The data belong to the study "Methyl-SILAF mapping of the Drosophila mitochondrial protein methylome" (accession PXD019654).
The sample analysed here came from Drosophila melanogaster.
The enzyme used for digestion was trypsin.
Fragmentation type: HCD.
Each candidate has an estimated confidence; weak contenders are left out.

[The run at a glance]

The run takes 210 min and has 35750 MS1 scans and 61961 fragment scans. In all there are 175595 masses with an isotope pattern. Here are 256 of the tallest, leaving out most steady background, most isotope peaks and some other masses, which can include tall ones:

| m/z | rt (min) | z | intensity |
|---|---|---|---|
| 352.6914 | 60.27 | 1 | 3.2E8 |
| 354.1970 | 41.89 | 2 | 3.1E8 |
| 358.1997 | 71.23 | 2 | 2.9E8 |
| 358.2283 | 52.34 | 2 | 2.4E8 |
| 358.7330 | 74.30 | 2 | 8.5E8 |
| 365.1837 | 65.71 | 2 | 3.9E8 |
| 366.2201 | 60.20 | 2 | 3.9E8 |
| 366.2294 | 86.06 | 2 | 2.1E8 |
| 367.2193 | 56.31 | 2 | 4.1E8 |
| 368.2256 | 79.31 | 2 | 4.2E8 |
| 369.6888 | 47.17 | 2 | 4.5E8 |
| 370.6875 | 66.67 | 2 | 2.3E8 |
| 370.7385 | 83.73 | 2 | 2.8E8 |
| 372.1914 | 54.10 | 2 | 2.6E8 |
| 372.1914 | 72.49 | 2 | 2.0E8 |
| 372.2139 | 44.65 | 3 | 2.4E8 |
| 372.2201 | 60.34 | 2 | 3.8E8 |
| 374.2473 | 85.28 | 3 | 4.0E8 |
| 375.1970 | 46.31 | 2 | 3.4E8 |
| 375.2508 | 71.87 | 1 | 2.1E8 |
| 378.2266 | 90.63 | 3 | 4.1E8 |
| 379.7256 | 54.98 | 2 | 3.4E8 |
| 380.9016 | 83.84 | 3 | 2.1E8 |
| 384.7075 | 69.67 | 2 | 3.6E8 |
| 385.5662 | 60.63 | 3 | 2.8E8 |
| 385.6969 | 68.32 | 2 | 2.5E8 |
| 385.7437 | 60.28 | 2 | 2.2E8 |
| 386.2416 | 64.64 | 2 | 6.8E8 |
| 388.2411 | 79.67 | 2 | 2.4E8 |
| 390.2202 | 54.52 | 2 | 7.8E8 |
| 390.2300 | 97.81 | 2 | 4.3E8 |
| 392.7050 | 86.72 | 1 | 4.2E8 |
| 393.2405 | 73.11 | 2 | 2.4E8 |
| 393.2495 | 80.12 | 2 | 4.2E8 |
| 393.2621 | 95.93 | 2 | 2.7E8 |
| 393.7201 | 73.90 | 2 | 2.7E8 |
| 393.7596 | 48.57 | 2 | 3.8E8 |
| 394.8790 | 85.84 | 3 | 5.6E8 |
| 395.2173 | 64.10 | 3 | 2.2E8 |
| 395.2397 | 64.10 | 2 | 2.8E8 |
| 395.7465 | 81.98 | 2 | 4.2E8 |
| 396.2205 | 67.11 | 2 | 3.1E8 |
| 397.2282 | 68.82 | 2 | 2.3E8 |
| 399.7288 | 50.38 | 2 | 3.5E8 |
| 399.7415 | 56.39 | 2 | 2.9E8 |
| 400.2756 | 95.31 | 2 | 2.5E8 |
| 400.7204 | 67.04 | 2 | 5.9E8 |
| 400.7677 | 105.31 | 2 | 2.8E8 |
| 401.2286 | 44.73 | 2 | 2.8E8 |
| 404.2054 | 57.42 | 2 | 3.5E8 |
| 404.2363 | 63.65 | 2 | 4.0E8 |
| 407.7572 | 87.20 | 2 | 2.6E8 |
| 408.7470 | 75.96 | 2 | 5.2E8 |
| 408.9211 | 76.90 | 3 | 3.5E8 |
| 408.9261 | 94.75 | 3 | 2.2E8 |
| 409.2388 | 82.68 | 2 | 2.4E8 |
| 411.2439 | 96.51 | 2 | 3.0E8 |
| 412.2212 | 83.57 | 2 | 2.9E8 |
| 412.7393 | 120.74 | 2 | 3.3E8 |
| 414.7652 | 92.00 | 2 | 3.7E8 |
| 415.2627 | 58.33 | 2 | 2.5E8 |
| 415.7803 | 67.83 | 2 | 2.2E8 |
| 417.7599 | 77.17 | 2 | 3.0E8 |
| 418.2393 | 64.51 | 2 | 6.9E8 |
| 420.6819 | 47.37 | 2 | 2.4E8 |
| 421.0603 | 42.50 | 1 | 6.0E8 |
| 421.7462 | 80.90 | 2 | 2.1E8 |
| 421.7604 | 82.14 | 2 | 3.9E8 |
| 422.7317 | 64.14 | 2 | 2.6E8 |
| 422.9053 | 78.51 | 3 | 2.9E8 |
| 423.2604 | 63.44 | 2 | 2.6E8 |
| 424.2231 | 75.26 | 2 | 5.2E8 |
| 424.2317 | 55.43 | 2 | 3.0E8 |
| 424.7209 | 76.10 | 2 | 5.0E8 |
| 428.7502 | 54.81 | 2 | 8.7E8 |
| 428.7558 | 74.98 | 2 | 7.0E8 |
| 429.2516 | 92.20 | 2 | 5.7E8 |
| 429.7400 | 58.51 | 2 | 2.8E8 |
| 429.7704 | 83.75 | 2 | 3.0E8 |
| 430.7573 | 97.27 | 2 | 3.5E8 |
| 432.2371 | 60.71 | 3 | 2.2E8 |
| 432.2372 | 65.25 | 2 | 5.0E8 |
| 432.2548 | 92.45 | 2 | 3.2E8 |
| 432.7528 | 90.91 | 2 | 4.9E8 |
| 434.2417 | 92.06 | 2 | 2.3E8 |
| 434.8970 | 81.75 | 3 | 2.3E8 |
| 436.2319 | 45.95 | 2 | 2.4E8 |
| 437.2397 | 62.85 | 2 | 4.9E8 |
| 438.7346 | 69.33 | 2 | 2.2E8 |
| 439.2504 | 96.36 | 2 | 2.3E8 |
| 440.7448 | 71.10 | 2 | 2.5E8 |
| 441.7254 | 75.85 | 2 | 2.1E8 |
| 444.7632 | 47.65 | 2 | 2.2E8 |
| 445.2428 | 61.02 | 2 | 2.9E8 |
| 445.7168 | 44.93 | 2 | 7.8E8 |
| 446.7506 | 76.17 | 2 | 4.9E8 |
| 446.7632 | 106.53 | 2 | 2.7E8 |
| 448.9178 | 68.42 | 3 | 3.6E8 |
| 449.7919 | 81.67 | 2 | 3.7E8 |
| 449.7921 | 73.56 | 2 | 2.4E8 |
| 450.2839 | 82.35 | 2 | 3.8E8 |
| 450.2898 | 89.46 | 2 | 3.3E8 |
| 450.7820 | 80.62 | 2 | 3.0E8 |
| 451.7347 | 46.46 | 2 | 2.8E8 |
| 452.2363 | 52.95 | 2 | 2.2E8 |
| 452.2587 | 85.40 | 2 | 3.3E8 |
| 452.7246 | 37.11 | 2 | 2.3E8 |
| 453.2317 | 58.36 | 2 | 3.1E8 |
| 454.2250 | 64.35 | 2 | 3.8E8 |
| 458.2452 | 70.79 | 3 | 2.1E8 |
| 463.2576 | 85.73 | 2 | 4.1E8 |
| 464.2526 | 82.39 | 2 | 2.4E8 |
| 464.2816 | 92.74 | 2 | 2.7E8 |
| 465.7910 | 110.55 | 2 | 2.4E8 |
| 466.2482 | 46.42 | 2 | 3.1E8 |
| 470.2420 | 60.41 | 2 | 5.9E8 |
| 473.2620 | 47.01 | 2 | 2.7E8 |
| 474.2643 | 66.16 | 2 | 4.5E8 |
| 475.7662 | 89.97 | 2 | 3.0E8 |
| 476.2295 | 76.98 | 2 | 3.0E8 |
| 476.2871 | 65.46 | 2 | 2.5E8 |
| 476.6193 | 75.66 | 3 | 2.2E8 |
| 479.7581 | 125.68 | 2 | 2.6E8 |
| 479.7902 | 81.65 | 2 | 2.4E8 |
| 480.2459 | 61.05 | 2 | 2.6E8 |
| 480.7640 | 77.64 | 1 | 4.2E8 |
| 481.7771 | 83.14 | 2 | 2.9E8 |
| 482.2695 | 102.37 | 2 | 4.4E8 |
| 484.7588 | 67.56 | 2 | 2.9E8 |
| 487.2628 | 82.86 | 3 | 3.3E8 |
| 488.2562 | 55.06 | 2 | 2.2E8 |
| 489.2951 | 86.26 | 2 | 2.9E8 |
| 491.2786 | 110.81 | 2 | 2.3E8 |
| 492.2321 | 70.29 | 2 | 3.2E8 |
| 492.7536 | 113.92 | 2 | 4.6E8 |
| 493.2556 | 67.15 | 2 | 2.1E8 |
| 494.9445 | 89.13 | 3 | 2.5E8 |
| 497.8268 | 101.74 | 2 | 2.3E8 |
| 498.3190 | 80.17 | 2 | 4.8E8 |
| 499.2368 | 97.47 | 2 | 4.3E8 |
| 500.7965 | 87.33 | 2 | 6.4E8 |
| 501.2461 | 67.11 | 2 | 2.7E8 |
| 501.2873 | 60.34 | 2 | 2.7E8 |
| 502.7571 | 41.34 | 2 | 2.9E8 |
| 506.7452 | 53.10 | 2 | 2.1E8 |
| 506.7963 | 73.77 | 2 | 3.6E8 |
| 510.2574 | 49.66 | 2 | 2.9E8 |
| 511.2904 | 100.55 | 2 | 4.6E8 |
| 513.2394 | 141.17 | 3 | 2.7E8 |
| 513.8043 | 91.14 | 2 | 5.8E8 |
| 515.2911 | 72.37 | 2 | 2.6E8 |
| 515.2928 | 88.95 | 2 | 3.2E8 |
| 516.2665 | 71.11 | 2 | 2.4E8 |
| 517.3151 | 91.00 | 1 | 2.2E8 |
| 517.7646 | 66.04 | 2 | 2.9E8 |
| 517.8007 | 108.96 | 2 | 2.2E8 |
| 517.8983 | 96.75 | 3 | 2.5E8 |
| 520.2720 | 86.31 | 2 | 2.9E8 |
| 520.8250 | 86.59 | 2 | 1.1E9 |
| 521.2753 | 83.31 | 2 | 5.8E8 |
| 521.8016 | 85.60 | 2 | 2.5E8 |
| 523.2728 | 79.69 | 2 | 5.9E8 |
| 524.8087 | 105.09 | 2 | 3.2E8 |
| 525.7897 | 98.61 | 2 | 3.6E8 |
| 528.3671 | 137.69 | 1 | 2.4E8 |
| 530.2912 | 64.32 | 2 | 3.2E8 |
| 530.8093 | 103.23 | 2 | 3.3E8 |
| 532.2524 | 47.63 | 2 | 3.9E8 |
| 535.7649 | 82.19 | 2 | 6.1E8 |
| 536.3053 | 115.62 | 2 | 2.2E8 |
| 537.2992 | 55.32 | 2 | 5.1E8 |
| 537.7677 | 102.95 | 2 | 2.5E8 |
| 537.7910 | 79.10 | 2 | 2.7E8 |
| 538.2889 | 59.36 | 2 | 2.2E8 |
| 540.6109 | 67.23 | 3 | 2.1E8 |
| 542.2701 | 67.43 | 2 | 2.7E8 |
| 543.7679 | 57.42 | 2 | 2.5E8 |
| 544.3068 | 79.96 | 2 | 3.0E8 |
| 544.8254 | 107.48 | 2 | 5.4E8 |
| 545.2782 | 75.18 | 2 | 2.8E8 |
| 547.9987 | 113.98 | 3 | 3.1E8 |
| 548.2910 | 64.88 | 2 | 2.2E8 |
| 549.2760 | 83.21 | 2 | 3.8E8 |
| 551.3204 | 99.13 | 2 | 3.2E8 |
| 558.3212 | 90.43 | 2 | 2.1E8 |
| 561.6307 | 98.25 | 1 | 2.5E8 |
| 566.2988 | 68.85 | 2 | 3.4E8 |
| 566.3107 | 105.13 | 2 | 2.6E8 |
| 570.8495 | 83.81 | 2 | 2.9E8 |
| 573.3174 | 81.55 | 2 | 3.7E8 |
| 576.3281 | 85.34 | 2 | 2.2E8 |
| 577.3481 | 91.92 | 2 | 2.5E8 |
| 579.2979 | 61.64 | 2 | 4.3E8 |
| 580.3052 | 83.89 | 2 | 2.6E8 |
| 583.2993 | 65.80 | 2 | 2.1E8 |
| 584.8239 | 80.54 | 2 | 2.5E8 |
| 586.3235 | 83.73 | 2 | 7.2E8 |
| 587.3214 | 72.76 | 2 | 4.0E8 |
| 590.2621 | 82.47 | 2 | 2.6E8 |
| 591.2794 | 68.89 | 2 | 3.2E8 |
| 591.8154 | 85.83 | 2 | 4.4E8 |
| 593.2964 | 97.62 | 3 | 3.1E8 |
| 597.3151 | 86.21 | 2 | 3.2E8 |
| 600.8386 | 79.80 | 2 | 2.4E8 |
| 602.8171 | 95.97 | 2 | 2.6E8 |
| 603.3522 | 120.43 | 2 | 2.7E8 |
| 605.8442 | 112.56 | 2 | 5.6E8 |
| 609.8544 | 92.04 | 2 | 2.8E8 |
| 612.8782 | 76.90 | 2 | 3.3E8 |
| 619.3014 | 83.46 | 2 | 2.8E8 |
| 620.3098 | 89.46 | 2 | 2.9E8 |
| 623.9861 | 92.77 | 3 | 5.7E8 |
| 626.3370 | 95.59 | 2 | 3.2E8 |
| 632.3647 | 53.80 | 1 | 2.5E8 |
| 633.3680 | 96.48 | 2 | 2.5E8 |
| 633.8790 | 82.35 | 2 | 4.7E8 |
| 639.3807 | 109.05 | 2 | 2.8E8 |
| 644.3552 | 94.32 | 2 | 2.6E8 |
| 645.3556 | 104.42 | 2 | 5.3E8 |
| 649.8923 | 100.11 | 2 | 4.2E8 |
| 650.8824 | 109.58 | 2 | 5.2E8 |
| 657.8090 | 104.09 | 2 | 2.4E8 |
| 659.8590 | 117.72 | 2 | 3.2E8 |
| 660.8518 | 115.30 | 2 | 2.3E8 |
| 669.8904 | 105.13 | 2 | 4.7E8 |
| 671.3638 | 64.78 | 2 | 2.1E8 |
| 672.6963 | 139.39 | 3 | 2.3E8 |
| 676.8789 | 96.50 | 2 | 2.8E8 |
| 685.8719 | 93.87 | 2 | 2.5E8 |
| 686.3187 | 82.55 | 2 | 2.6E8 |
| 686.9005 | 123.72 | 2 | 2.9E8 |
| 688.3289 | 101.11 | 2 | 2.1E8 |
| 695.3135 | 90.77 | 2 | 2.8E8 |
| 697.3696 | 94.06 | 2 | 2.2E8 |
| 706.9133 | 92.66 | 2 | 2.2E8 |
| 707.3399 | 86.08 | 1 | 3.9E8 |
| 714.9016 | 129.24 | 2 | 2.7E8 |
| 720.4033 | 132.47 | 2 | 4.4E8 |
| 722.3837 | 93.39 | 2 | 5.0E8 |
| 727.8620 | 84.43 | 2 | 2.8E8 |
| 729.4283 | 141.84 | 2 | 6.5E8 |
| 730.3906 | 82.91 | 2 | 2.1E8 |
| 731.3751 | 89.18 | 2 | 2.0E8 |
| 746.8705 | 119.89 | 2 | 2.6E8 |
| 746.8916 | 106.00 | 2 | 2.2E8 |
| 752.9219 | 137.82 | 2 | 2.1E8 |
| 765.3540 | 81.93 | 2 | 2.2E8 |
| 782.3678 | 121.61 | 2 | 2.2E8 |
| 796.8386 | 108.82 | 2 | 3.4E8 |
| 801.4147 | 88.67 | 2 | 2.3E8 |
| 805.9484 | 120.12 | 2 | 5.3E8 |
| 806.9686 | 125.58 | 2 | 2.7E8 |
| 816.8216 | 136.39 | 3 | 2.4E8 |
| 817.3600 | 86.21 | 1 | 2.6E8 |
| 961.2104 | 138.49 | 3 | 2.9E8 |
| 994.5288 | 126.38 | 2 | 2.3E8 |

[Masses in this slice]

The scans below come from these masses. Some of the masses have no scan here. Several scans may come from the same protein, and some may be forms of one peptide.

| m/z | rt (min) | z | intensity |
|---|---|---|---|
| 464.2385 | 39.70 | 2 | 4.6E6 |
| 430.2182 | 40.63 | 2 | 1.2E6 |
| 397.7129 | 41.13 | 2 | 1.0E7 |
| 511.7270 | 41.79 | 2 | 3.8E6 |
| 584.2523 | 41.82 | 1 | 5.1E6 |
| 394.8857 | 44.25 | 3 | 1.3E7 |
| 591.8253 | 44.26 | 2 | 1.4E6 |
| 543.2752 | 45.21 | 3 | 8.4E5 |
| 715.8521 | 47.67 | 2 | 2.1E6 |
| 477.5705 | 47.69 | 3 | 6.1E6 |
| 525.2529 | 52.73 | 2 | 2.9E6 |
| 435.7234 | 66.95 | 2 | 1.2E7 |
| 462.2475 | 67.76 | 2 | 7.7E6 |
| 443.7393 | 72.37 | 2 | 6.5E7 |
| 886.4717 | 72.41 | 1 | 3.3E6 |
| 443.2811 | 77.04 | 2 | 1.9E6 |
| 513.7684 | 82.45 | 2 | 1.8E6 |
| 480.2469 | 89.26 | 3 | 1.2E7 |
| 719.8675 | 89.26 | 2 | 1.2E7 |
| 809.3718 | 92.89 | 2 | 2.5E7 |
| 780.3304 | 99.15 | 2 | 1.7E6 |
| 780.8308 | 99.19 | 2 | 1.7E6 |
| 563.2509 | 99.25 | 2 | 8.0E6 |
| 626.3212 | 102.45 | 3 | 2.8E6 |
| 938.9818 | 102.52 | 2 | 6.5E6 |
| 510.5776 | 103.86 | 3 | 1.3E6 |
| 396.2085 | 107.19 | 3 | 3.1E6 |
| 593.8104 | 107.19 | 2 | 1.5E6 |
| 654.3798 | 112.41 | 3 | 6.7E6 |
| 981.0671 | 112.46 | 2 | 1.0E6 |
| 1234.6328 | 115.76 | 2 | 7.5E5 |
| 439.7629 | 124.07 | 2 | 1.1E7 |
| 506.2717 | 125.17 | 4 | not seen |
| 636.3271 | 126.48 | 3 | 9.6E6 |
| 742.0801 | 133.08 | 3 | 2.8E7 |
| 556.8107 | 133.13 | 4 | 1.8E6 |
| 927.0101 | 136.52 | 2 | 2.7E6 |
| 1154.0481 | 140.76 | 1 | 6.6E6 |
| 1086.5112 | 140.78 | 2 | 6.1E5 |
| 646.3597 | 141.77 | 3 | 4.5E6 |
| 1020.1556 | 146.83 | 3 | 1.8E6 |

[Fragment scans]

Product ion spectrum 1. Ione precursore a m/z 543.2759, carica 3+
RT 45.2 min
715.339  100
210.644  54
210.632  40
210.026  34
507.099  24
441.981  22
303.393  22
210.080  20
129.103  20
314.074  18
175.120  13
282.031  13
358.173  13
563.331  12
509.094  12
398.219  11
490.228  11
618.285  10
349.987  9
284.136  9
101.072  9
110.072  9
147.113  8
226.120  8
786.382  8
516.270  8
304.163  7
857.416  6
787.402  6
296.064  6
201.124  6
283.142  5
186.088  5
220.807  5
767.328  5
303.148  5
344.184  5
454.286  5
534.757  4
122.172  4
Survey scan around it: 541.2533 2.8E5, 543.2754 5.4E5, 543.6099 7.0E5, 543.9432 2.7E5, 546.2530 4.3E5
Assignment: QKELSGQAAPQGEER
ID confidence: confident, 99%
Could also be: none
Source protein: Synaptic plasticity regulator PANTS (Dmel\CG15908, Q4QPU3)
Fragment annotation:
y(1) 175.120
y(2) 304.163
y(4) 490.228
y(5) 618.285
y(6) 715.339
y(6)^2 358.173
y(7) 786.382
y(8) 857.416
a(1) 101.072
internal-PQG 283.142

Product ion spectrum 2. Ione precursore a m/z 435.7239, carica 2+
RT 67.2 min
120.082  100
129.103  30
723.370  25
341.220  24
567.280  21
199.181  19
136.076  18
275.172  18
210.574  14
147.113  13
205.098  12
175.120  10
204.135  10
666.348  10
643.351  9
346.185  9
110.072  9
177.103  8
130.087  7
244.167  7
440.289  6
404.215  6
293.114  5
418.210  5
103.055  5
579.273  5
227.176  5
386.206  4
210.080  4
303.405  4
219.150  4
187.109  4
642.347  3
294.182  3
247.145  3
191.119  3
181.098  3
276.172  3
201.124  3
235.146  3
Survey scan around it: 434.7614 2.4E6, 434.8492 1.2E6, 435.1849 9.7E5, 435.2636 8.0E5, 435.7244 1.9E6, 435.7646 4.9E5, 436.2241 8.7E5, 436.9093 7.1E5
Assignment: FGVYEAGK
ID confidence: confident, 99%
Could also be: none
Source protein: BcDNA.GH02431 (Dic1, Q9Y166)
Fragment annotation:
y(1) 147.113
y(2) 204.135
y(3) 275.172
y(4) 404.215
y(5) 567.280
y(6) 666.348
y(7) 723.370
b(2) 205.098
y(1)-H2O 129.103
y(1)-NH3 130.087
y(2)-NH3 187.109
y(4)-H2O 386.206
a(2) 177.103
a(3) 276.172
internal-YE 293.114
F immonium 120.082
Y immonium 136.076

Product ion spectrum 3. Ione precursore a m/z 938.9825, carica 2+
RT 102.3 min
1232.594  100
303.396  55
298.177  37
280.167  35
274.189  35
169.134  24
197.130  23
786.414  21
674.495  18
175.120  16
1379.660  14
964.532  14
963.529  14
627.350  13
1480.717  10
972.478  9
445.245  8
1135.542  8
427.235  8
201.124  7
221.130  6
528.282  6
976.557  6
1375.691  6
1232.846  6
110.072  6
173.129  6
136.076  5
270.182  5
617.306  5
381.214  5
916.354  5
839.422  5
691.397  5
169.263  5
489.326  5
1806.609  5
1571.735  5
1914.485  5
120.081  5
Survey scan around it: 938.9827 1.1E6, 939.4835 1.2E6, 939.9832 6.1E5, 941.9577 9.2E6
Assignment: VTPVTFPYGEPTAQDVR
ID confidence: confident, 99%
Could also be: none
Source protein: Large ribosomal subunit protein uL30m (mRpL30, Q8SYI9)
Fragment annotation:
y(1) 175.120
y(2) 274.189
y(7) 786.414
y(9) 972.478
y(10) 1135.542
y(11) 1232.594
y(12) 1379.660
y(13) 1480.717
b(2) 201.124
b(3) 298.177
b(3)-H2O 280.167
b(6)-H2O 627.350
a(2) 173.129
a(3) 270.182
internal-PV-CO 169.134
internal-PV 197.130
internal-PVTF 445.245
F immonium 120.081
Y immonium 136.076

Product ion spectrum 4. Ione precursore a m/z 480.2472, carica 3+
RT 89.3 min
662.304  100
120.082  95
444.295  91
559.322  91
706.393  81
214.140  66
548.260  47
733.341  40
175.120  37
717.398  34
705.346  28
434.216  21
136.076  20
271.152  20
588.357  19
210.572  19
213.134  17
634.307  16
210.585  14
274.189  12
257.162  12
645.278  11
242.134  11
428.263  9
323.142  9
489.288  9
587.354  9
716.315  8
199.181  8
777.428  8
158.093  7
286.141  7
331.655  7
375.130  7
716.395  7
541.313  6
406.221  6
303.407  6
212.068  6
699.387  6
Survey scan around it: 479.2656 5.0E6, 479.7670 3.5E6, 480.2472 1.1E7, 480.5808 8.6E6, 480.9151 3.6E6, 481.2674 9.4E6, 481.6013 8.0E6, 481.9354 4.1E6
Assignment: RNYNNAFDGLVR
ID confidence: confident, 99%
Could also be: none
Source protein: BcDNA.GH02431 (Dic1, Q9Y166)
Fragment annotation:
y(1) 175.120
y(2) 274.189
y(4) 444.295
y(5) 559.322
y(6) 706.393
y(7) 777.428
b(2) 271.152
b(3) 434.216
b(4) 548.260
b(5) 662.304
b(5)^2 331.655
b(6) 733.341
y(1)-NH3 158.093
y(2)-NH3 257.162
y(4)-NH3^2 214.140
y(5)-H2O 541.313
b(5)-NH3 645.278
b(5)-NH3^2 323.142
b(6)-NH3 716.315
a(3) 406.221
a(5) 634.307
a(6) 705.346
internal-DGL 286.141
F immonium 120.082
Y immonium 136.076

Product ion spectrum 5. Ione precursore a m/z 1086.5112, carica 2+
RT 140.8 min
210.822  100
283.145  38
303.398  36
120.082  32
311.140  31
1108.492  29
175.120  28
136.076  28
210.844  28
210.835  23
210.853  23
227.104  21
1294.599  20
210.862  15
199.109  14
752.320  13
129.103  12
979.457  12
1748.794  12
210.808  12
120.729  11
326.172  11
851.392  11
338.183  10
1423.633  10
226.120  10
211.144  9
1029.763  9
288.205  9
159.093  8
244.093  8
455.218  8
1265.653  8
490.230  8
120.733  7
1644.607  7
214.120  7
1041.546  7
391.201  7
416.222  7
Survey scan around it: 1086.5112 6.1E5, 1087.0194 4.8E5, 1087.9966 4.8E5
Assignment: FYIPEVESVEQVFDEADR
ID confidence: confident, 99%
Could also be: none
Source protein: NFU1 iron-sulfur cluster scaffold homolog, mitochondrial (CG32500, Q8SY96)
Fragment annotation:
y(1) 175.120
y(4) 490.230
y(6) 752.320
y(7) 851.392
y(8) 979.457
y(9) 1108.492
y(11) 1294.599
y(12) 1423.633
y(15) 1748.794
b(2) 311.140
a(2) 283.145
internal-PEV 326.172
internal-PEVE 455.218
F immonium 120.082
Y immonium 136.076

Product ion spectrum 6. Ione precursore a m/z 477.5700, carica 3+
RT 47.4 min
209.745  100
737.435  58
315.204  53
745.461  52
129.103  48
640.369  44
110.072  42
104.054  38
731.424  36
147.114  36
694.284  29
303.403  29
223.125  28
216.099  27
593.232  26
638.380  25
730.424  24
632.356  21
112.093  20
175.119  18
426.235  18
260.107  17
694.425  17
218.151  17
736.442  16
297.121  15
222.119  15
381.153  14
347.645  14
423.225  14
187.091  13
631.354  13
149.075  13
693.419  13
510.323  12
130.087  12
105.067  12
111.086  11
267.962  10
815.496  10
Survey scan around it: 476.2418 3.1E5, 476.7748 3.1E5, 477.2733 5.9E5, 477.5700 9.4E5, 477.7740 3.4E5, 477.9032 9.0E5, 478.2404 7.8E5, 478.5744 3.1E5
Assignment: TPDHQDPPVEPAK
ID confidence: fairly confident, 90%
Could also be: none
Source protein: Large ribosomal subunit protein uL30m (mRpL30, Q8SYI9)
Fragment annotation:
y(1) 147.114
y(2) 218.151
y(3) 315.204
y(6) 640.369
b(6) 694.284
b(6)^2 347.645
y(1)-H2O 129.103
y(1)-NH3 130.087
y(4)-H2O 426.235
internal-DHQ 381.153
internal-PPVE 423.225
internal-PDHQD 593.232
H immonium 110.072

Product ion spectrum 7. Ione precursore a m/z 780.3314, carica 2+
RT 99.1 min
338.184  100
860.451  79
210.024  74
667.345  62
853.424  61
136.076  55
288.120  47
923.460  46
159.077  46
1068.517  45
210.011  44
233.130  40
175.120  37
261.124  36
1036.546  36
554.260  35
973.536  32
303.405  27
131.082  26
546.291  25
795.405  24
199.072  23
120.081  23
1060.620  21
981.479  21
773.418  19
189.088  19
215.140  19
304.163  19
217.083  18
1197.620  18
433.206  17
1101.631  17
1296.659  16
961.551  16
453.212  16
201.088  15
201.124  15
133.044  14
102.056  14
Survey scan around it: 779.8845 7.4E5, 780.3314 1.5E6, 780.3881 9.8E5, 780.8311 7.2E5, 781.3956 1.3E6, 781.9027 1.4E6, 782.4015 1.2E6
Assignment: DTDC[+57.0215]SQWLTDYR
ID confidence: confident, 99%
Could also be: none
Source protein: Synaptic plasticity regulator PANTS (Dmel\CG15908, Q4QPU3)
Fragment annotation:
y(1) 175.120
y(2) 338.184
y(3) 453.212
y(4) 554.260
y(5) 667.345
y(6) 853.424
y(7) 981.479
y(8) 1068.517
b(2) 217.083
b(2)-H2O 199.072
a(2) 189.088
C(cam) immonium 133.044
Y immonium 136.076

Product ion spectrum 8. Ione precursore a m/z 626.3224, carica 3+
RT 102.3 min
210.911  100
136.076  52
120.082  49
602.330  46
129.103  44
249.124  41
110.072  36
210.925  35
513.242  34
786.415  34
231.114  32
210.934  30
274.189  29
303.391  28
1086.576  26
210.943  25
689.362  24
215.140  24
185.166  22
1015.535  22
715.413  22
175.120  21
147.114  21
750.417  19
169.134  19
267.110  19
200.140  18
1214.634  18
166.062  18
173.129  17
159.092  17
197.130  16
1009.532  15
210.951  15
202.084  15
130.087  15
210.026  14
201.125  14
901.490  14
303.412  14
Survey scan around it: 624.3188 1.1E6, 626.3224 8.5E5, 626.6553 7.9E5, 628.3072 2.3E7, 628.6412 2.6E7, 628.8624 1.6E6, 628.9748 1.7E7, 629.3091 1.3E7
Assignment: EFASNIQANWISDRPK at M+1
ID confidence: fairly confident, 90%
Could also be: none
Fragment annotation:
y(1) 147.114
y(5) 602.330
y(6) 715.413
y(7) 901.490
y(8) 1015.535
y(9) 1086.576
y(10) 1214.634
y(1)-H2O 129.103
y(1)-NH3 130.087
a(2) 249.124
F immonium 120.082
W immonium 159.092

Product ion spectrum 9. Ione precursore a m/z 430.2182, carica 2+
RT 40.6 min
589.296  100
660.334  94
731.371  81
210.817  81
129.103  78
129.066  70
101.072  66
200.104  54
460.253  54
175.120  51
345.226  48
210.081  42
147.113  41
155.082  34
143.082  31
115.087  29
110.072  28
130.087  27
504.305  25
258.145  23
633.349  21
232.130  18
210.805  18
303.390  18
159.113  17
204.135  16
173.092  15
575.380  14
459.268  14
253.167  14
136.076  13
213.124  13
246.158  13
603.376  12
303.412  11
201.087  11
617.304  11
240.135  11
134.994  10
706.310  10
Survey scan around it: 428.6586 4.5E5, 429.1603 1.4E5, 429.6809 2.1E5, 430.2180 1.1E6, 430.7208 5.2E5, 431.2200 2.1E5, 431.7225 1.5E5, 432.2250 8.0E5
Assignment: unknown

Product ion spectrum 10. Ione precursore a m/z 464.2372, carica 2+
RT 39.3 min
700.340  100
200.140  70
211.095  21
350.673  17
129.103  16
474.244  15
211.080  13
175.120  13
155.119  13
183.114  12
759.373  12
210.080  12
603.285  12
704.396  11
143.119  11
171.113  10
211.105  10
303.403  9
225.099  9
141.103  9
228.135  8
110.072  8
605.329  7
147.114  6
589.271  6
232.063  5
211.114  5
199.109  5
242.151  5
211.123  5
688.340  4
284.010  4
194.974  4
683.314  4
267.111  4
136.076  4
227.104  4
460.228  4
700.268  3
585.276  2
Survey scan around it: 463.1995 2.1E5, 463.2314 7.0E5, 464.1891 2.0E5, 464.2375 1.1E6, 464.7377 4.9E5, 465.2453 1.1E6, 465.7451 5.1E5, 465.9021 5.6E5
Assignment: NIPENNAR
ID confidence: confident, 98%
Could also be: none
Source protein: Large ribosomal subunit protein uL30m (mRpL30, Q8SYI9)
Fragment annotation:
y(1) 175.120
y(4) 474.244
y(5) 603.285
y(6) 700.340
y(6)^2 350.673
b(2) 228.135
y(5)-H2O 585.276
y(6)-NH3 683.314
a(2) 200.140
internal-PE-CO 199.109
internal-PE 227.104

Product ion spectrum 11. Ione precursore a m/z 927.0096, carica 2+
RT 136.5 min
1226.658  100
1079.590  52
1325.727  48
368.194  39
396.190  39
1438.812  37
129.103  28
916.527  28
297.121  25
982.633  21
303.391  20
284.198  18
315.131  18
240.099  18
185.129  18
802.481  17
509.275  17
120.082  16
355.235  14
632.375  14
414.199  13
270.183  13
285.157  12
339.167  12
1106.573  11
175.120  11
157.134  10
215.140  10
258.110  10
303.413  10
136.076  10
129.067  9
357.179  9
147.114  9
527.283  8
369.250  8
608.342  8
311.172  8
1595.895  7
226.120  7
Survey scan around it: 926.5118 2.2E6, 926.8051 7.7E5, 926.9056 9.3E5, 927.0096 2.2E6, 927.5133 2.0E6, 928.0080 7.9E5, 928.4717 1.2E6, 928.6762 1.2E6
Assignment: EQGVLVFYNGLSASVLR at M+1
ID confidence: confident, 99%
Could also be: none
Source protein: BcDNA.GH02431 (Dic1, Q9Y166)
Fragment annotation:
y(1) 175.120
y(6) 632.375
y(8) 802.481
y(9) 916.527
y(10) 1079.590
y(11) 1226.658
y(12) 1325.727
y(13) 1438.812
b(2) 258.110
b(3) 315.131
b(4) 414.199
b(5) 527.283
b(2)-H2O 240.099
b(3)-H2O 297.121
b(4)-H2O 396.190
b(5)-H2O 509.275
b(6)-H2O 608.342
internal-GVL 270.183
internal-QGV 285.157
internal-GVLV 369.250
F immonium 120.082
Y immonium 136.076

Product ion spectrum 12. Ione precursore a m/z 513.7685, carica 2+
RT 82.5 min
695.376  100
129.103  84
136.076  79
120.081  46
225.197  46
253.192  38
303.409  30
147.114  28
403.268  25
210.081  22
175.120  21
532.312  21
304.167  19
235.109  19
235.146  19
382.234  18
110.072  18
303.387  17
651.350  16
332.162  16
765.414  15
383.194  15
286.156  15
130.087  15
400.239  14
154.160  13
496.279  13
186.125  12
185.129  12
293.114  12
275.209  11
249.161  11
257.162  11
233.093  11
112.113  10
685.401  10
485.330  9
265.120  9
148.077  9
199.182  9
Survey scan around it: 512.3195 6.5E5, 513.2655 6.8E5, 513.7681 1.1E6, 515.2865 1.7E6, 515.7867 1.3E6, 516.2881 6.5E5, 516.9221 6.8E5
Assignment: [+27.9949]-FGVYEAGKK
ID confidence: fairly confident, 85%
Could also be: none
Source protein: BcDNA.GH02431 (Dic1, Q9Y166)
Fragment annotation:
y(1) 147.114
y(2) 275.209
y(4) 403.268
y(5) 532.312
y(6) 695.376
b(2) 233.093
b(3) 332.162
y(1)-H2O 129.103
y(1)-NH3 130.087
a(1) 148.077
a(3) 304.167
internal-GK 186.125
internal-AGK 257.162
internal-YE-CO 265.120
internal-YE 293.114
F immonium 120.081
Y immonium 136.076

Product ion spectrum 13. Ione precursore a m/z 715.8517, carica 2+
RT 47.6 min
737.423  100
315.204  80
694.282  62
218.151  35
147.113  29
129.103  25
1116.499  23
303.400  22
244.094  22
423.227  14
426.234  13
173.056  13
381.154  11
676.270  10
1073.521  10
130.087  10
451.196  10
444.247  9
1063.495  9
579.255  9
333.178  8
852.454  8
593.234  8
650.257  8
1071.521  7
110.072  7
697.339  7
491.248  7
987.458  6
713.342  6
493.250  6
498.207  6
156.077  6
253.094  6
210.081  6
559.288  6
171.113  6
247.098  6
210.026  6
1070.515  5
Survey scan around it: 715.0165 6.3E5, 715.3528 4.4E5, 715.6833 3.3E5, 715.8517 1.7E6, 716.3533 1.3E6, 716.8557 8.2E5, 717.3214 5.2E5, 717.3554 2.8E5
Same neutral mass as scan 6, in a different charge state and at about the same time. Recurring here: that scan's b(6), y(1), y(2) and y(3).
Assignment: TPDHQDPPVEPAK
ID confidence: confident, 99%
Could also be: none
Source protein: Large ribosomal subunit protein uL30m (mRpL30, Q8SYI9)
Fragment annotation:
y(1) 147.113
y(2) 218.151
y(3) 315.204
y(4) 444.247
y(7) 737.423
y(8) 852.454
y(10)^2 559.288
b(4) 451.196
b(5) 579.255
b(6) 694.282
b(9) 987.458
b(10) 1116.499
y(1)-H2O 129.103
y(1)-NH3 130.087
y(4)-H2O 426.234
b(6)-H2O 676.270
a(2) 171.113
internal-QD 244.094
internal-DH 253.094
internal-DHQ 381.154
internal-PPVE 423.227
internal-PDHQD 593.234
H immonium 110.072

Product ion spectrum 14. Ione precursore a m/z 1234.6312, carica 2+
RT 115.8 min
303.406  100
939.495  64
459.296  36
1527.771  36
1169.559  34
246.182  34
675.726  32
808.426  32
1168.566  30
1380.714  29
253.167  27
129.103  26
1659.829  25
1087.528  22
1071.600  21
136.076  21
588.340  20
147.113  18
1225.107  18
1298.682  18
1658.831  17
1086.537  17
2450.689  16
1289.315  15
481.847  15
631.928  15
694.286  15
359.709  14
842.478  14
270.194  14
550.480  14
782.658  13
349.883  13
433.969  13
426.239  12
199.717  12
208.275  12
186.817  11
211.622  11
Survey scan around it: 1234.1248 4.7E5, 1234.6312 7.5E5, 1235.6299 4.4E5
Assignment: IRPTVQEDGGDIVFMGYEGGVVK at M+2
ID confidence: fairly confident, 90%
Could also be: none
Source protein: NFU1 iron-sulfur cluster scaffold homolog, mitochondrial (CG32500, Q8SY96)
Fragment annotation:
y(1) 147.113
y(2) 246.182
y(5) 459.296
y(6) 588.340
y(8) 808.426
y(10) 1086.537
y(12) 1298.682
b(2) 270.194
b(8) 939.495
b(11) 1168.566
b(13) 1380.714
b(15) 1658.831
y(1)-H2O 129.103
b(2)-NH3 253.167
p-NH3^2 1225.107
internal-PTVQ 426.239
Y immonium 136.076
b(15) M+1 1659.829

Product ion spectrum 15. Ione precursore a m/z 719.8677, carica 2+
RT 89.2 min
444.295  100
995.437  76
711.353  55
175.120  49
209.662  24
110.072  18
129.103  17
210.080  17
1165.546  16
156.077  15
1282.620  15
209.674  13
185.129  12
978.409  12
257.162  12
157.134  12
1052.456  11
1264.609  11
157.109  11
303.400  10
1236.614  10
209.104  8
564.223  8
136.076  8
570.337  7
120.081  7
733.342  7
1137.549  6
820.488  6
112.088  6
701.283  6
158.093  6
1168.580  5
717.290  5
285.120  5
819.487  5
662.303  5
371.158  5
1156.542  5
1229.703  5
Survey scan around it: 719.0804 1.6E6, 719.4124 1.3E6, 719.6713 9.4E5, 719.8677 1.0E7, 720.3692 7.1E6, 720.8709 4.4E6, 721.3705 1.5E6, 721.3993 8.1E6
Same neutral mass as scan 4, at another charge and at about the same time. The peaks in common include scan 4's b(5), b(6), y(1) and y(4).
Assignment: RNYNNAFDGLVR
ID confidence: confident, 99%
Could also be: none
Source protein: BcDNA.GH02431 (Dic1, Q9Y166)
Fragment annotation:
y(1) 175.120
y(4) 444.295
y(10) 1168.580
y(11) 1282.620
b(5) 662.303
b(6) 733.342
b(8) 995.437
b(9) 1052.456
b(10) 1165.546
b(11) 1264.609
y(1)-H2O 157.109
y(1)-NH3 158.093
y(2)-NH3 257.162
b(8)-NH3 978.409
a(10) 1137.549
a(11) 1236.614
p-NH3^2 711.353
R-NH3 immonium 112.088
F immonium 120.081
Y immonium 136.076

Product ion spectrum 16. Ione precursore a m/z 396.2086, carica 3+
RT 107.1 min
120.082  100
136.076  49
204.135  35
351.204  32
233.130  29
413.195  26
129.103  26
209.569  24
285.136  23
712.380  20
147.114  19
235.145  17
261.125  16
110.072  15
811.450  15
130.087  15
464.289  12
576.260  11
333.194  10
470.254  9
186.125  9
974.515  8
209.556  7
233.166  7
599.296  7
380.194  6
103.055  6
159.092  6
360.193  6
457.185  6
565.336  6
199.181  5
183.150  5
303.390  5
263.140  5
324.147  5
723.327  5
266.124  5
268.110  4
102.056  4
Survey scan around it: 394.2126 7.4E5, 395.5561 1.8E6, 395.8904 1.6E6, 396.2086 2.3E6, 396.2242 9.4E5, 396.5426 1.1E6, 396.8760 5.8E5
Assignment: FHQYFIFGK
ID confidence: confident, 99%
Could also be: none
Source protein: Synaptic plasticity regulator PANTS (Dmel\CG15908, Q4QPU3)
Fragment annotation:
y(1) 147.114
y(2) 204.135
y(3) 351.204
y(4) 464.289
b(2) 285.136
b(3) 413.195
b(4) 576.260
b(5) 723.327
y(1)-H2O 129.103
y(1)-NH3 130.087
y(2)-H2O 186.125
y(3)-H2O 333.194
internal-HQ 266.124
H immonium 110.072
F immonium 120.082
Y immonium 136.076

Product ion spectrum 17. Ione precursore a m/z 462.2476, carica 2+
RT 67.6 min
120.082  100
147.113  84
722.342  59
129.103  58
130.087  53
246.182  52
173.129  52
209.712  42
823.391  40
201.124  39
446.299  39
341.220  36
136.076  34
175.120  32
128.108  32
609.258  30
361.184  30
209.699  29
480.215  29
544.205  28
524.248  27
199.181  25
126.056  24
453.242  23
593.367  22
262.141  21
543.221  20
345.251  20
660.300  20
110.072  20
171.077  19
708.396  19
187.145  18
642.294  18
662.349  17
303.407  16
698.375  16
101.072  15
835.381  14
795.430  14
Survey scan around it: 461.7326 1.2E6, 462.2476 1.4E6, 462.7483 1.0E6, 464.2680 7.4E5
Assignment: QSDFTVVK
ID confidence: confident, 99%
Could also be: none
Source protein: Large ribosomal subunit protein uL30m (mRpL30, Q8SYI9)
Fragment annotation:
y(1) 147.113
y(2) 246.182
y(3) 345.251
y(4) 446.299
y(5) 593.367
y(6) 708.396
y(7) 795.430
y(1)-H2O 129.103
y(1)-NH3 130.087
b(6)-H2O 660.300
a(1) 101.072
p-H2O^2 453.242
F immonium 120.082
Likely interfering peptide: VTLESMDK (2+, m/z 461.73): b(2) 201.124, y(2) 262.141, y(4) 480.215, y(5) 609.258, y(6) 722.342, y(7) 823.391

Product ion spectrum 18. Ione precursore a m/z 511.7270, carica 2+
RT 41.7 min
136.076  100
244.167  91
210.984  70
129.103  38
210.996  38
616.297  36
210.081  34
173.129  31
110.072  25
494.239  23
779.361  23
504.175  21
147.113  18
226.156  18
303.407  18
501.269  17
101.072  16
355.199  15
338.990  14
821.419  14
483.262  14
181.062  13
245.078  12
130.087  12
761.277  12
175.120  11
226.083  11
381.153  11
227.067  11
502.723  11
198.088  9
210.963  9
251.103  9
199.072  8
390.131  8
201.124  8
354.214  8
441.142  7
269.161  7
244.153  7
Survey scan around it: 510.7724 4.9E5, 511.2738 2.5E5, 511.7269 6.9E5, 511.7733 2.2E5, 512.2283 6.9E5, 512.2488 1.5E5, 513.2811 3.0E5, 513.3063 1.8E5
Assignment: QDYDEQPK
ID confidence: confident, 99%
Could also be: none
Source protein: Large ribosomal subunit protein uL30m (mRpL30, Q8SYI9)
Fragment annotation:
y(1) 147.113
y(2) 244.167
y(4) 501.269
y(5) 616.297
y(6) 779.361
y(1)-H2O 129.103
y(1)-NH3 130.087
y(2)-H2O 226.156
y(3)-H2O 354.214
y(3)-NH3 355.199
y(4)-H2O 483.262
b(2)-H2O 226.083
b(2)-NH3 227.067
b(3)-NH3 390.131
b(4)-H2O 504.175
b(6)-H2O 761.277
a(1) 101.072
p-H2O^2 502.723
internal-DE 245.078
Y immonium 136.076

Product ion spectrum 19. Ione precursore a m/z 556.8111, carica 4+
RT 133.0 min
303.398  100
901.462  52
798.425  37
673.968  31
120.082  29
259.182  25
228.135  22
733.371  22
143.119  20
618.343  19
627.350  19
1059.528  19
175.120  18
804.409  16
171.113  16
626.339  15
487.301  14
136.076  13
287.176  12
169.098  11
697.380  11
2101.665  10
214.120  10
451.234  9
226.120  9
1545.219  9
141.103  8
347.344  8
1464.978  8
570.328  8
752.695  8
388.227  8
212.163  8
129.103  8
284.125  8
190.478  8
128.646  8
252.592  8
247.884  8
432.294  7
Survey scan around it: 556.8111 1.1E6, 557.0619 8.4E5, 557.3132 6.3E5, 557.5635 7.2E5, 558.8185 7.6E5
Assignment: VALAGASGLVGGIVGTPADMVNVR
ID confidence: fairly confident, 90%
Could also be: none
Source protein: BcDNA.GH02431 (Dic1, Q9Y166)
Fragment annotation:
y(1) 175.120
y(4) 487.301
y(5) 618.343
y(6) 733.371
y(7) 804.409
y(8) 901.462
y(8)^2 451.234
y(10) 1059.528
b(2) 171.113
b(7) 570.328
b(8) 627.350
a(2) 143.119
internal-VGG 214.120
internal-GGI 228.135
internal-PAD 284.125

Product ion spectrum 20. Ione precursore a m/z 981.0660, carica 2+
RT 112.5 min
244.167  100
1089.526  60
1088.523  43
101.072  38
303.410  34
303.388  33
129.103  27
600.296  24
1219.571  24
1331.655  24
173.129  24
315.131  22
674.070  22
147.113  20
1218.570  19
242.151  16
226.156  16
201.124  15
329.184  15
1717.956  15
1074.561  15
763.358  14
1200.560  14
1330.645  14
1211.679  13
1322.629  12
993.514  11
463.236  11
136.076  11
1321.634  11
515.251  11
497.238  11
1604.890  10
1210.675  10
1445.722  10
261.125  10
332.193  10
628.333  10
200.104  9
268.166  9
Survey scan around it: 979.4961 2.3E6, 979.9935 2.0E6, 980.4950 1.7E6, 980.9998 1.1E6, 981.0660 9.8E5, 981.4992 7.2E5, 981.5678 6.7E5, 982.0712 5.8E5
Assignment: VTLQTQQGHLSVAQLIPK
ID confidence: fairly confident, 90%
Could also be: none
Source protein: BcDNA.GH02431 (Dic1, Q9Y166)
Fragment annotation:
y(1) 147.113
y(2) 244.167
b(2) 201.124
b(9) 993.514
b(15) 1604.890
b(16) 1717.956
y(1)-H2O 129.103
y(2)-H2O 226.156
a(2) 173.129
Q immonium 101.072

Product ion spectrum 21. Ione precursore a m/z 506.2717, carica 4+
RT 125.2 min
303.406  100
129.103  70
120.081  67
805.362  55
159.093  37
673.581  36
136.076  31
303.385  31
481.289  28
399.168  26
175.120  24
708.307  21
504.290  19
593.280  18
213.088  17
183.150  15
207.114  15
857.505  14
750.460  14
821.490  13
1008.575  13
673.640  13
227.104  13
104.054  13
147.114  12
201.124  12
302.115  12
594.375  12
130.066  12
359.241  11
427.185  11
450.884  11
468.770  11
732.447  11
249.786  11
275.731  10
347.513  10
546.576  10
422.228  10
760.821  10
Assignment: KKPPLDWAAPLPDWMEK
ID confidence: fairly confident, 90%
Could also be: none
Source protein: Synaptic plasticity regulator PANTS (Dmel\CG15908, Q4QPU3)
Fragment annotation:
y(1) 147.114
y(4) 593.280
y(5) 708.307
y(6) 805.362
b(2)^2 129.103
b(8)^2 468.770
b(9)^2 504.290
internal-PDW 399.168
M immonium 104.054
W immonium 159.093

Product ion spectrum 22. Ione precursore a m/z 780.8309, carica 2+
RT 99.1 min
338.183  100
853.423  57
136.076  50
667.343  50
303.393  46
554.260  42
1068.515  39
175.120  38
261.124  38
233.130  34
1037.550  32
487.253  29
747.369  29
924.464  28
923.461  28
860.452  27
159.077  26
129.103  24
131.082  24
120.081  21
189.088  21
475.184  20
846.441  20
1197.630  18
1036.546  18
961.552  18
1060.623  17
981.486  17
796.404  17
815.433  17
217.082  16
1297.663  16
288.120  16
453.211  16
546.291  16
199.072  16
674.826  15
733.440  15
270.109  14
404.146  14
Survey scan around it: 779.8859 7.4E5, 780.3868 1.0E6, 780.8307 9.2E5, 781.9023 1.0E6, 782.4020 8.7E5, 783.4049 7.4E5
Assignment: DTDC[+57.0215]SQWLTDYR at M+1
ID confidence: confident, 99%
Could also be: none
Source protein: Synaptic plasticity regulator PANTS (Dmel\CG15908, Q4QPU3)
Fragment annotation:
y(1) 175.120
y(2) 338.183
y(3) 453.211
y(4) 554.260
y(5) 667.343
y(6) 853.423
y(7) 981.486
y(8) 1068.515
b(2) 217.082
b(2)-H2O 199.072
a(2) 189.088
Y immonium 136.076

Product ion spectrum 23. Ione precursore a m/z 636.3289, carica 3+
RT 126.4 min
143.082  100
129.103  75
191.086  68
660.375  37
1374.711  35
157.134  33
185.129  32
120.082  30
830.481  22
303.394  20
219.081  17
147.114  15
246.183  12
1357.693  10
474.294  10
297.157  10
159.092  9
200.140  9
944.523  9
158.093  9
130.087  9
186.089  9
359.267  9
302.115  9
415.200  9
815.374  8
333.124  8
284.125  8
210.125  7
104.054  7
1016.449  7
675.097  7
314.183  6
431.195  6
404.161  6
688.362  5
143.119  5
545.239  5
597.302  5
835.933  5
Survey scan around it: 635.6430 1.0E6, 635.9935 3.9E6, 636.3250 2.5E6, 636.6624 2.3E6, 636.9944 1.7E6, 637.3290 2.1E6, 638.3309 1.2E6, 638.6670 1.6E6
Assignment: SMNAKPGEFNGLWDIVK at M+1
ID confidence: confident, 99%
Could also be: none
Source protein: BcDNA.GH02431 (Dic1, Q9Y166)
Fragment annotation:
y(1) 147.114
y(2) 246.183
y(3) 359.267
y(4) 474.294
y(5) 660.375
y(7) 830.481
y(8) 944.523
y(12) 1374.711
b(2) 219.081
b(3) 333.124
b(4) 404.161
b(8) 815.374
y(1)-H2O 129.103
y(1)-NH3 130.087
y(12)-NH3 1357.693
y(15)-NH3^2 835.933
a(2) 191.086
internal-NA-CO 158.093
internal-NA 186.089
internal-AK 200.140
internal-PGE 284.125
internal-WD 302.115
internal-NAK 314.183
internal-LWD 415.200
internal-PGEF 431.195
internal-PGEFN 545.239
M immonium 104.054
F immonium 120.082
W immonium 159.092

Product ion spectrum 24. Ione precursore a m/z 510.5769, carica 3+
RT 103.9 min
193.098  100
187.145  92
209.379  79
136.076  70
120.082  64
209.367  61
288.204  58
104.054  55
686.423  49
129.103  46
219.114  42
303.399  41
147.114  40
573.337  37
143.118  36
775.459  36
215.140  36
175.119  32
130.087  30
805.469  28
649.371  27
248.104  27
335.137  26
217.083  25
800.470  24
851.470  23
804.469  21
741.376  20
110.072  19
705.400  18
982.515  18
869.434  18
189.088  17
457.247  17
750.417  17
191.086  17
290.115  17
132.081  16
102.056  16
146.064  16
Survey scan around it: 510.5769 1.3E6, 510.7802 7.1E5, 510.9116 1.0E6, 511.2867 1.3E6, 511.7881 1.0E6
Assignment: MSEAELQFHYFK
ID confidence: fairly confident, 90%
Could also be: none
Source protein: Uncharacterized protein, isoform A (Dmel\CG17271, Q9VDI5)
Fragment annotation:
y(1) 147.114
y(3) 457.247
y(5) 741.376
y(6) 869.434
y(7) 982.515
y(1)-H2O 129.103
y(1)-NH3 130.087
a(2) 191.086
E immonium 102.056
M immonium 104.054
H immonium 110.072
F immonium 120.082
Y immonium 136.076

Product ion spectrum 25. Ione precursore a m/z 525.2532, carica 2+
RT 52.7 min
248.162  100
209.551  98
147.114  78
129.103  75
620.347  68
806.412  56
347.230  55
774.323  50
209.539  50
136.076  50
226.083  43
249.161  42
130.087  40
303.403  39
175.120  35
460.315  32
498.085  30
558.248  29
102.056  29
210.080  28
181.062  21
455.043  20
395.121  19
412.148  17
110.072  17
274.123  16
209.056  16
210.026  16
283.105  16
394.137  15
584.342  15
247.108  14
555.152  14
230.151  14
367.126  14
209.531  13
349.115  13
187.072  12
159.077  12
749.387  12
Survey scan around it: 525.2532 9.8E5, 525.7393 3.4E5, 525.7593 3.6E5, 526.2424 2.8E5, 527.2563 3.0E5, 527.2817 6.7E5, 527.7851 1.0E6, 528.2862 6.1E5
Assignment: ENGEC[+57.0215]LVTK
ID confidence: confident, 99%
Could also be: none
Source protein: Large ribosomal subunit protein uL30m (mRpL30, Q8SYI9)
Fragment annotation:
y(1) 147.114
y(2) 248.162
y(3) 347.230
y(4) 460.315
y(5) 620.347
y(6) 749.387
y(7) 806.412
y(1)-H2O 129.103
y(1)-NH3 130.087
y(2)-H2O 230.151
b(2)-H2O 226.083
b(3)-H2O 283.105
b(4)-H2O 412.148
a(1) 102.056
internal-GE-CO 159.077
internal-GE 187.072
internal-C[+57.0215]L 274.123

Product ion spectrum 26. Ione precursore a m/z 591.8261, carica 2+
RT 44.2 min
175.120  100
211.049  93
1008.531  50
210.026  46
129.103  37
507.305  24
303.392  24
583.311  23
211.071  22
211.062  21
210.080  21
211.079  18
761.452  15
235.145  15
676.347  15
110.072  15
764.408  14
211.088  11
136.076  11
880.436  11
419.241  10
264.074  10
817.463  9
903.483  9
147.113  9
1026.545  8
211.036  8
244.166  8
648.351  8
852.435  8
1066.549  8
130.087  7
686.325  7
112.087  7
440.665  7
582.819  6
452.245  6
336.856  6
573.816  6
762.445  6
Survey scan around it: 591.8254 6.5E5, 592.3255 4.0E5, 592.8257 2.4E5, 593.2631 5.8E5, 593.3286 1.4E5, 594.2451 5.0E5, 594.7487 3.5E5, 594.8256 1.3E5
Assignment: VYRQEGFKR
ID confidence: fairly confident, 95%
Could also be: none
Source protein: BcDNA.GH02431 (Dic1, Q9Y166)
Fragment annotation:
y(1) 175.120
y(4) 507.305
y(6) 764.408
b(3) 419.241
b(5) 676.347
b(7) 880.436
b(8) 1008.531
y(7)-NH3 903.483
y(7)-NH3^2 452.245
y(8)-NH3 1066.549
a(2) 235.145
a(5) 648.351
a(7) 852.435
p-H2O^2 582.819
p-NH3^2 583.311
R-NH3 immonium 112.087
Y immonium 136.076

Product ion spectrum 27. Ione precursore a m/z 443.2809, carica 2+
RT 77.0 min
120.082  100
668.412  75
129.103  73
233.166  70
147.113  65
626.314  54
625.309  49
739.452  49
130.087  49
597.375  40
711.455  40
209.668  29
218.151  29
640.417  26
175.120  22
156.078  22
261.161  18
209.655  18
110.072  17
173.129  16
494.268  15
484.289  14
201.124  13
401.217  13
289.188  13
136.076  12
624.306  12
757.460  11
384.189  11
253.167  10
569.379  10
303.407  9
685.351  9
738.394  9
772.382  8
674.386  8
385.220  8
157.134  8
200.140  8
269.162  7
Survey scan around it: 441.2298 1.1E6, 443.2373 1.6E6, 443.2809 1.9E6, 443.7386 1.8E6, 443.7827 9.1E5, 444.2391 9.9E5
Assignment: QKNLLAAK
ID confidence: confident, 98%
Could also be: none
Source protein: CG18266 protein (CG18266, A0AMX3)
Fragment annotation:
y(1) 147.113
y(2) 218.151
y(3) 289.188
b(4) 484.289
b(5) 597.375
b(6) 668.412
b(7) 739.452
y(1)-H2O 129.103
y(1)-NH3 130.087
y(2)-H2O 200.140
y(2)-NH3 201.124
a(5) 569.379
a(6) 640.417
a(7) 711.455

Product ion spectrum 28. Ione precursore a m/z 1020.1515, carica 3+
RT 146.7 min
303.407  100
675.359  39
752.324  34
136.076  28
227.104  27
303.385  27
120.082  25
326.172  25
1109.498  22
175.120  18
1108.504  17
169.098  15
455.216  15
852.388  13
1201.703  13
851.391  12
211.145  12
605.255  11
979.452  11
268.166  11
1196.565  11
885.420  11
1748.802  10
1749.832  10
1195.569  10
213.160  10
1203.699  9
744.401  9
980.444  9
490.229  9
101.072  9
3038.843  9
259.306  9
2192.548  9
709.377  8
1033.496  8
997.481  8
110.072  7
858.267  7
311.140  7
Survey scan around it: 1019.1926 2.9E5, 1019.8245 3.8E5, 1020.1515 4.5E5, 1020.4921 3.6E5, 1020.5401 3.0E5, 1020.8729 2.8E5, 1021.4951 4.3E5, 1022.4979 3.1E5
Assignment: N[+0.9840]GVQNMLQFYIPEVESVEQVFDEADR at M+1
ID confidence: tentative, 55%
Could also be: NGVQNMLQFYIPEVESVEQVFDEADR at M+2 [doubtful, 20%]; NGVQN[+0.9840]MLQFYIPEVESVEQVFDEADR at M+1 [doubtful, 10%]
Deamidation and a 13C precursor both add about 1 Da.
Source protein: NFU1 iron-sulfur cluster scaffold homolog, mitochondrial (CG32500, Q8SY96)
Fragment annotation (first sequence):
y(1) 175.120
y(4) 490.229
y(5) 605.255
y(6) 752.324
y(7) 851.391
y(8) 979.452
y(9) 1108.504
y(15) 1748.802
internal-PEV 326.172
internal-PEVE 455.216
Q immonium 101.072
F immonium 120.082
Y immonium 136.076
y(7) M+1 852.388
y(9) M+1 1109.498

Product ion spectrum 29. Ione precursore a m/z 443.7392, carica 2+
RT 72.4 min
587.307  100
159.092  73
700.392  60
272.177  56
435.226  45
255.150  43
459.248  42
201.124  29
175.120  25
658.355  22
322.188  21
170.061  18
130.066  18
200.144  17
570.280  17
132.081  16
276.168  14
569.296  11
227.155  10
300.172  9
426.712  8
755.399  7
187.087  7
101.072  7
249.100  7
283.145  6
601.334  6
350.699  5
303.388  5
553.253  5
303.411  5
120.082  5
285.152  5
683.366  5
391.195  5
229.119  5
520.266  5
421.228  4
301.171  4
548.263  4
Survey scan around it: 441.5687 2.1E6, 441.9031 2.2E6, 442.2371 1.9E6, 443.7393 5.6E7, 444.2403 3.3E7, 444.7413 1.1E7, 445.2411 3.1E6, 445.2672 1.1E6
Assignment: DLGPIDTR
ID confidence: confident, 99%
Could also be: none
Source protein: Large ribosomal subunit protein uL30m (mRpL30, Q8SYI9)
Fragment annotation:
y(1) 175.120
y(2) 276.168
y(3) 391.195
y(5) 601.334
y(5)^2 301.171
y(6) 658.355
b(2) 229.119
a(2) 201.124
p-NH3^2 435.226

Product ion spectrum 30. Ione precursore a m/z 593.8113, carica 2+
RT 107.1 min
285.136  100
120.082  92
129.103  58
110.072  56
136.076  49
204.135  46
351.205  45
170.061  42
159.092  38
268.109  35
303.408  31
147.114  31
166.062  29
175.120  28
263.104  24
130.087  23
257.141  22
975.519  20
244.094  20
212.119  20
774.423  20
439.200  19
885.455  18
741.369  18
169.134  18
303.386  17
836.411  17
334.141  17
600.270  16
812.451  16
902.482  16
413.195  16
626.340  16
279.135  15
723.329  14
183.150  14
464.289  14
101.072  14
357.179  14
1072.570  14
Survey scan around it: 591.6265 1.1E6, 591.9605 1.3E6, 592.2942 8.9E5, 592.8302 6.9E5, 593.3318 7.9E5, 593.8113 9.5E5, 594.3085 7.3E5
Same neutral mass as scan 16, in a different charge state and at about the same time. Shared peaks include scan 16's b(2), b(3), b(5), y(1), y(2), y(3) and y(4).
Assignment: FHQYFIFGK
ID confidence: confident, 99%
Could also be: none
Source protein: Synaptic plasticity regulator PANTS (Dmel\CG15908, Q4QPU3)
Fragment annotation:
y(1) 147.114
y(2) 204.135
y(3) 351.205
y(4) 464.289
y(6) 774.423
y(7) 902.482
b(2) 285.136
b(3) 413.195
b(5) 723.329
b(6) 836.411
y(1)-H2O 129.103
y(1)-NH3 130.087
y(7)-NH3 885.455
a(2) 257.141
internal-QYF 439.200
Q immonium 101.072
H immonium 110.072
F immonium 120.082
Y immonium 136.076

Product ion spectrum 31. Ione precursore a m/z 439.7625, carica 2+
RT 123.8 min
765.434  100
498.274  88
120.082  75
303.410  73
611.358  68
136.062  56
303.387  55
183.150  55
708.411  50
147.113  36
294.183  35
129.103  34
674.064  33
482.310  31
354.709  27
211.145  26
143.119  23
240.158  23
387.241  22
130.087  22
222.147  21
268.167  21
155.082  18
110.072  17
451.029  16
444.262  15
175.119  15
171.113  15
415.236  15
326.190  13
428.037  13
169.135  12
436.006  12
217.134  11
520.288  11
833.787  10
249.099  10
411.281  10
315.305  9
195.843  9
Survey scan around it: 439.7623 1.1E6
Assignment: LGPLGFFK
ID confidence: confident, 99%
Could also be: none
Source protein: BcDNA.GH02431 (Dic1, Q9Y166)
Fragment annotation:
y(1) 147.113
y(2) 294.183
y(4) 498.274
y(5) 611.358
y(6) 708.411
y(6)^2 354.709
y(7) 765.434
b(2) 171.113
b(3) 268.167
y(1)-H2O 129.103
y(1)-NH3 130.087
a(2) 143.119
internal-GP 155.082
internal-PL-CO 183.150
internal-PL 211.145
internal-PLGF 415.236
F immonium 120.082

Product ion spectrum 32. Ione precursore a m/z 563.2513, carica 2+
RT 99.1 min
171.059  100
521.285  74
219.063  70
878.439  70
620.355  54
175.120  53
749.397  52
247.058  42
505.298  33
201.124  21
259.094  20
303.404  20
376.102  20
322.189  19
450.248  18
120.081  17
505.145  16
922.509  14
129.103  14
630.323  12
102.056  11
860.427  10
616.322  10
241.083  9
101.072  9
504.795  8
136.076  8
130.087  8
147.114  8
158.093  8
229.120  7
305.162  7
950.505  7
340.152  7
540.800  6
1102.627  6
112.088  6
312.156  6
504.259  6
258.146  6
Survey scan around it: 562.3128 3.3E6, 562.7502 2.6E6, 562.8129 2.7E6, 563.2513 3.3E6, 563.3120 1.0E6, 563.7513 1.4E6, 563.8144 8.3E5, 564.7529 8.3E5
Assignment: unidentified

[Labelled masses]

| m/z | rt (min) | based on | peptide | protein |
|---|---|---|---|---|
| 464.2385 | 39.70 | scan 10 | NIPENNAR | mRpL30 |
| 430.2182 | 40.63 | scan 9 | unlabelled | - |
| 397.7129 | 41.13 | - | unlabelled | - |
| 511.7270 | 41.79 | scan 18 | QDYDEQPK | mRpL30 |
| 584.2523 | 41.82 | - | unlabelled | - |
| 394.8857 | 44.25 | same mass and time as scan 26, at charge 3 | VYRQEGFKR | Dic1 |
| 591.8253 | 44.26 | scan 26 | VYRQEGFKR | Dic1 |
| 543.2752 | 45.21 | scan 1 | QKELSGQAAPQGEER | Synaptic plasticity regulator PANTS (Q4QPU3) |
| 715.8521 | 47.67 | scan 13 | TPDHQDPPVEPAK | mRpL30 |
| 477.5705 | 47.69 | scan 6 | TPDHQDPPVEPAK | mRpL30 |
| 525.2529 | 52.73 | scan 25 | ENGEC[+57.0215]LVTK | mRpL30 |
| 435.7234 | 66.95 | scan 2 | FGVYEAGK | Dic1 |
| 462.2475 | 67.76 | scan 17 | QSDFTVVK | mRpL30 |
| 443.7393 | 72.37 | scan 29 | DLGPIDTR | mRpL30 |
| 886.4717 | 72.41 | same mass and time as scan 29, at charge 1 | DLGPIDTR | mRpL30 |
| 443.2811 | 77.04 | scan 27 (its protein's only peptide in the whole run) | QKNLLAAK | CG18266 protein (A0AMX3) (rests on one peptide) |
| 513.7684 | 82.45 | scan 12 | [+27.9949]-FGVYEAGKK | Dic1 |
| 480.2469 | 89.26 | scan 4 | RNYNNAFDGLVR | Dic1 |
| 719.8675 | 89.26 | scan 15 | RNYNNAFDGLVR | Dic1 |
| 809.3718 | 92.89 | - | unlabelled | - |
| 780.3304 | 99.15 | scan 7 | DTDC[+57.0215]SQWLTDYR | Synaptic plasticity regulator PANTS (Q4QPU3) |
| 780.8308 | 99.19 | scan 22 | DTDC[+57.0215]SQWLTDYR at M+1 | Synaptic plasticity regulator PANTS (Q4QPU3) |
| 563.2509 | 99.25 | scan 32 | unlabelled | - |
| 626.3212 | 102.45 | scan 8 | EFASNIQANWISDRPK at M+1 | - |
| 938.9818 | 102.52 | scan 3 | VTPVTFPYGEPTAQDVR | mRpL30 |
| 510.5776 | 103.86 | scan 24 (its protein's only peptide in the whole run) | MSEAELQFHYFK | Uncharacterized protein, isoform A (Q9VDI5) (rests on one peptide) |
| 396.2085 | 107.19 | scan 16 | FHQYFIFGK | Synaptic plasticity regulator PANTS (Q4QPU3) |
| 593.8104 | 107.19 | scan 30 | FHQYFIFGK | Synaptic plasticity regulator PANTS (Q4QPU3) |
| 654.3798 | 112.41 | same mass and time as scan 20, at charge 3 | VTLQTQQGHLSVAQLIPK | Dic1 |
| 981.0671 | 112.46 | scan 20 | VTLQTQQGHLSVAQLIPK | Dic1 |
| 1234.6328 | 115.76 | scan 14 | IRPTVQEDGGDIVFMGYEGGVVK at M+2 | CG32500 |
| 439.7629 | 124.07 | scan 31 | LGPLGFFK | Dic1 |
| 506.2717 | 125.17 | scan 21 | KKPPLDWAAPLPDWMEK | Synaptic plasticity regulator PANTS (Q4QPU3) |
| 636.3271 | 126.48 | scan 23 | SMNAKPGEFNGLWDIVK at M+1 | Dic1 |
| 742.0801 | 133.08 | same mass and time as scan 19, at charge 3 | VALAGASGLVGGIVGTPADMVNVR | Dic1 |
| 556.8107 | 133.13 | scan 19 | VALAGASGLVGGIVGTPADMVNVR | Dic1 |
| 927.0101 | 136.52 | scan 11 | EQGVLVFYNGLSASVLR at M+1 | Dic1 |
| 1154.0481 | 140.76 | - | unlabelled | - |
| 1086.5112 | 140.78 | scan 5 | FYIPEVESVEQVFDEADR | CG32500 |
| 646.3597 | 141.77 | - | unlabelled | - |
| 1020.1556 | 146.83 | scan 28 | N[+0.9840]GVQNMLQFYIPEVESVEQVFDEADR at M+1 (uncertain) | CG32500 |

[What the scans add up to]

- Scans 1, 7, 16, 21, 22 and 30: 4 peptides of Synaptic plasticity regulator PANTS (Dmel\CG15908, Q4QPU3). These scans cover residues 45-65, 109-125 and 136-150 of its 156 residues.
- Scans 2, 4, 11, 12, 15, 19, 20, 23, 26 and 31: 9 peptides of BcDNA.GH02431 (Dic1, Q9Y166). These scans cover residues 32-49, 53-69, 78-86, 97-120, 133-153, 221-237 and 242-249 of its 280 residues.
- Scans 3, 6, 10, 13, 17, 18, 25 and 29: 7 peptides of Large ribosomal subunit protein uL30m (mRpL30, Q8SYI9). These scans cover residues 44-56, 86-101, 111-127, 133-149 and 154-161 of its 180 residues.
- Scans 5, 14 and 28: 3 peptides of NFU1 iron-sulfur cluster scaffold homolog, mitochondrial (CG32500, Q8SY96). These scans cover residues 190-212 and 231-256 of its 283 residues.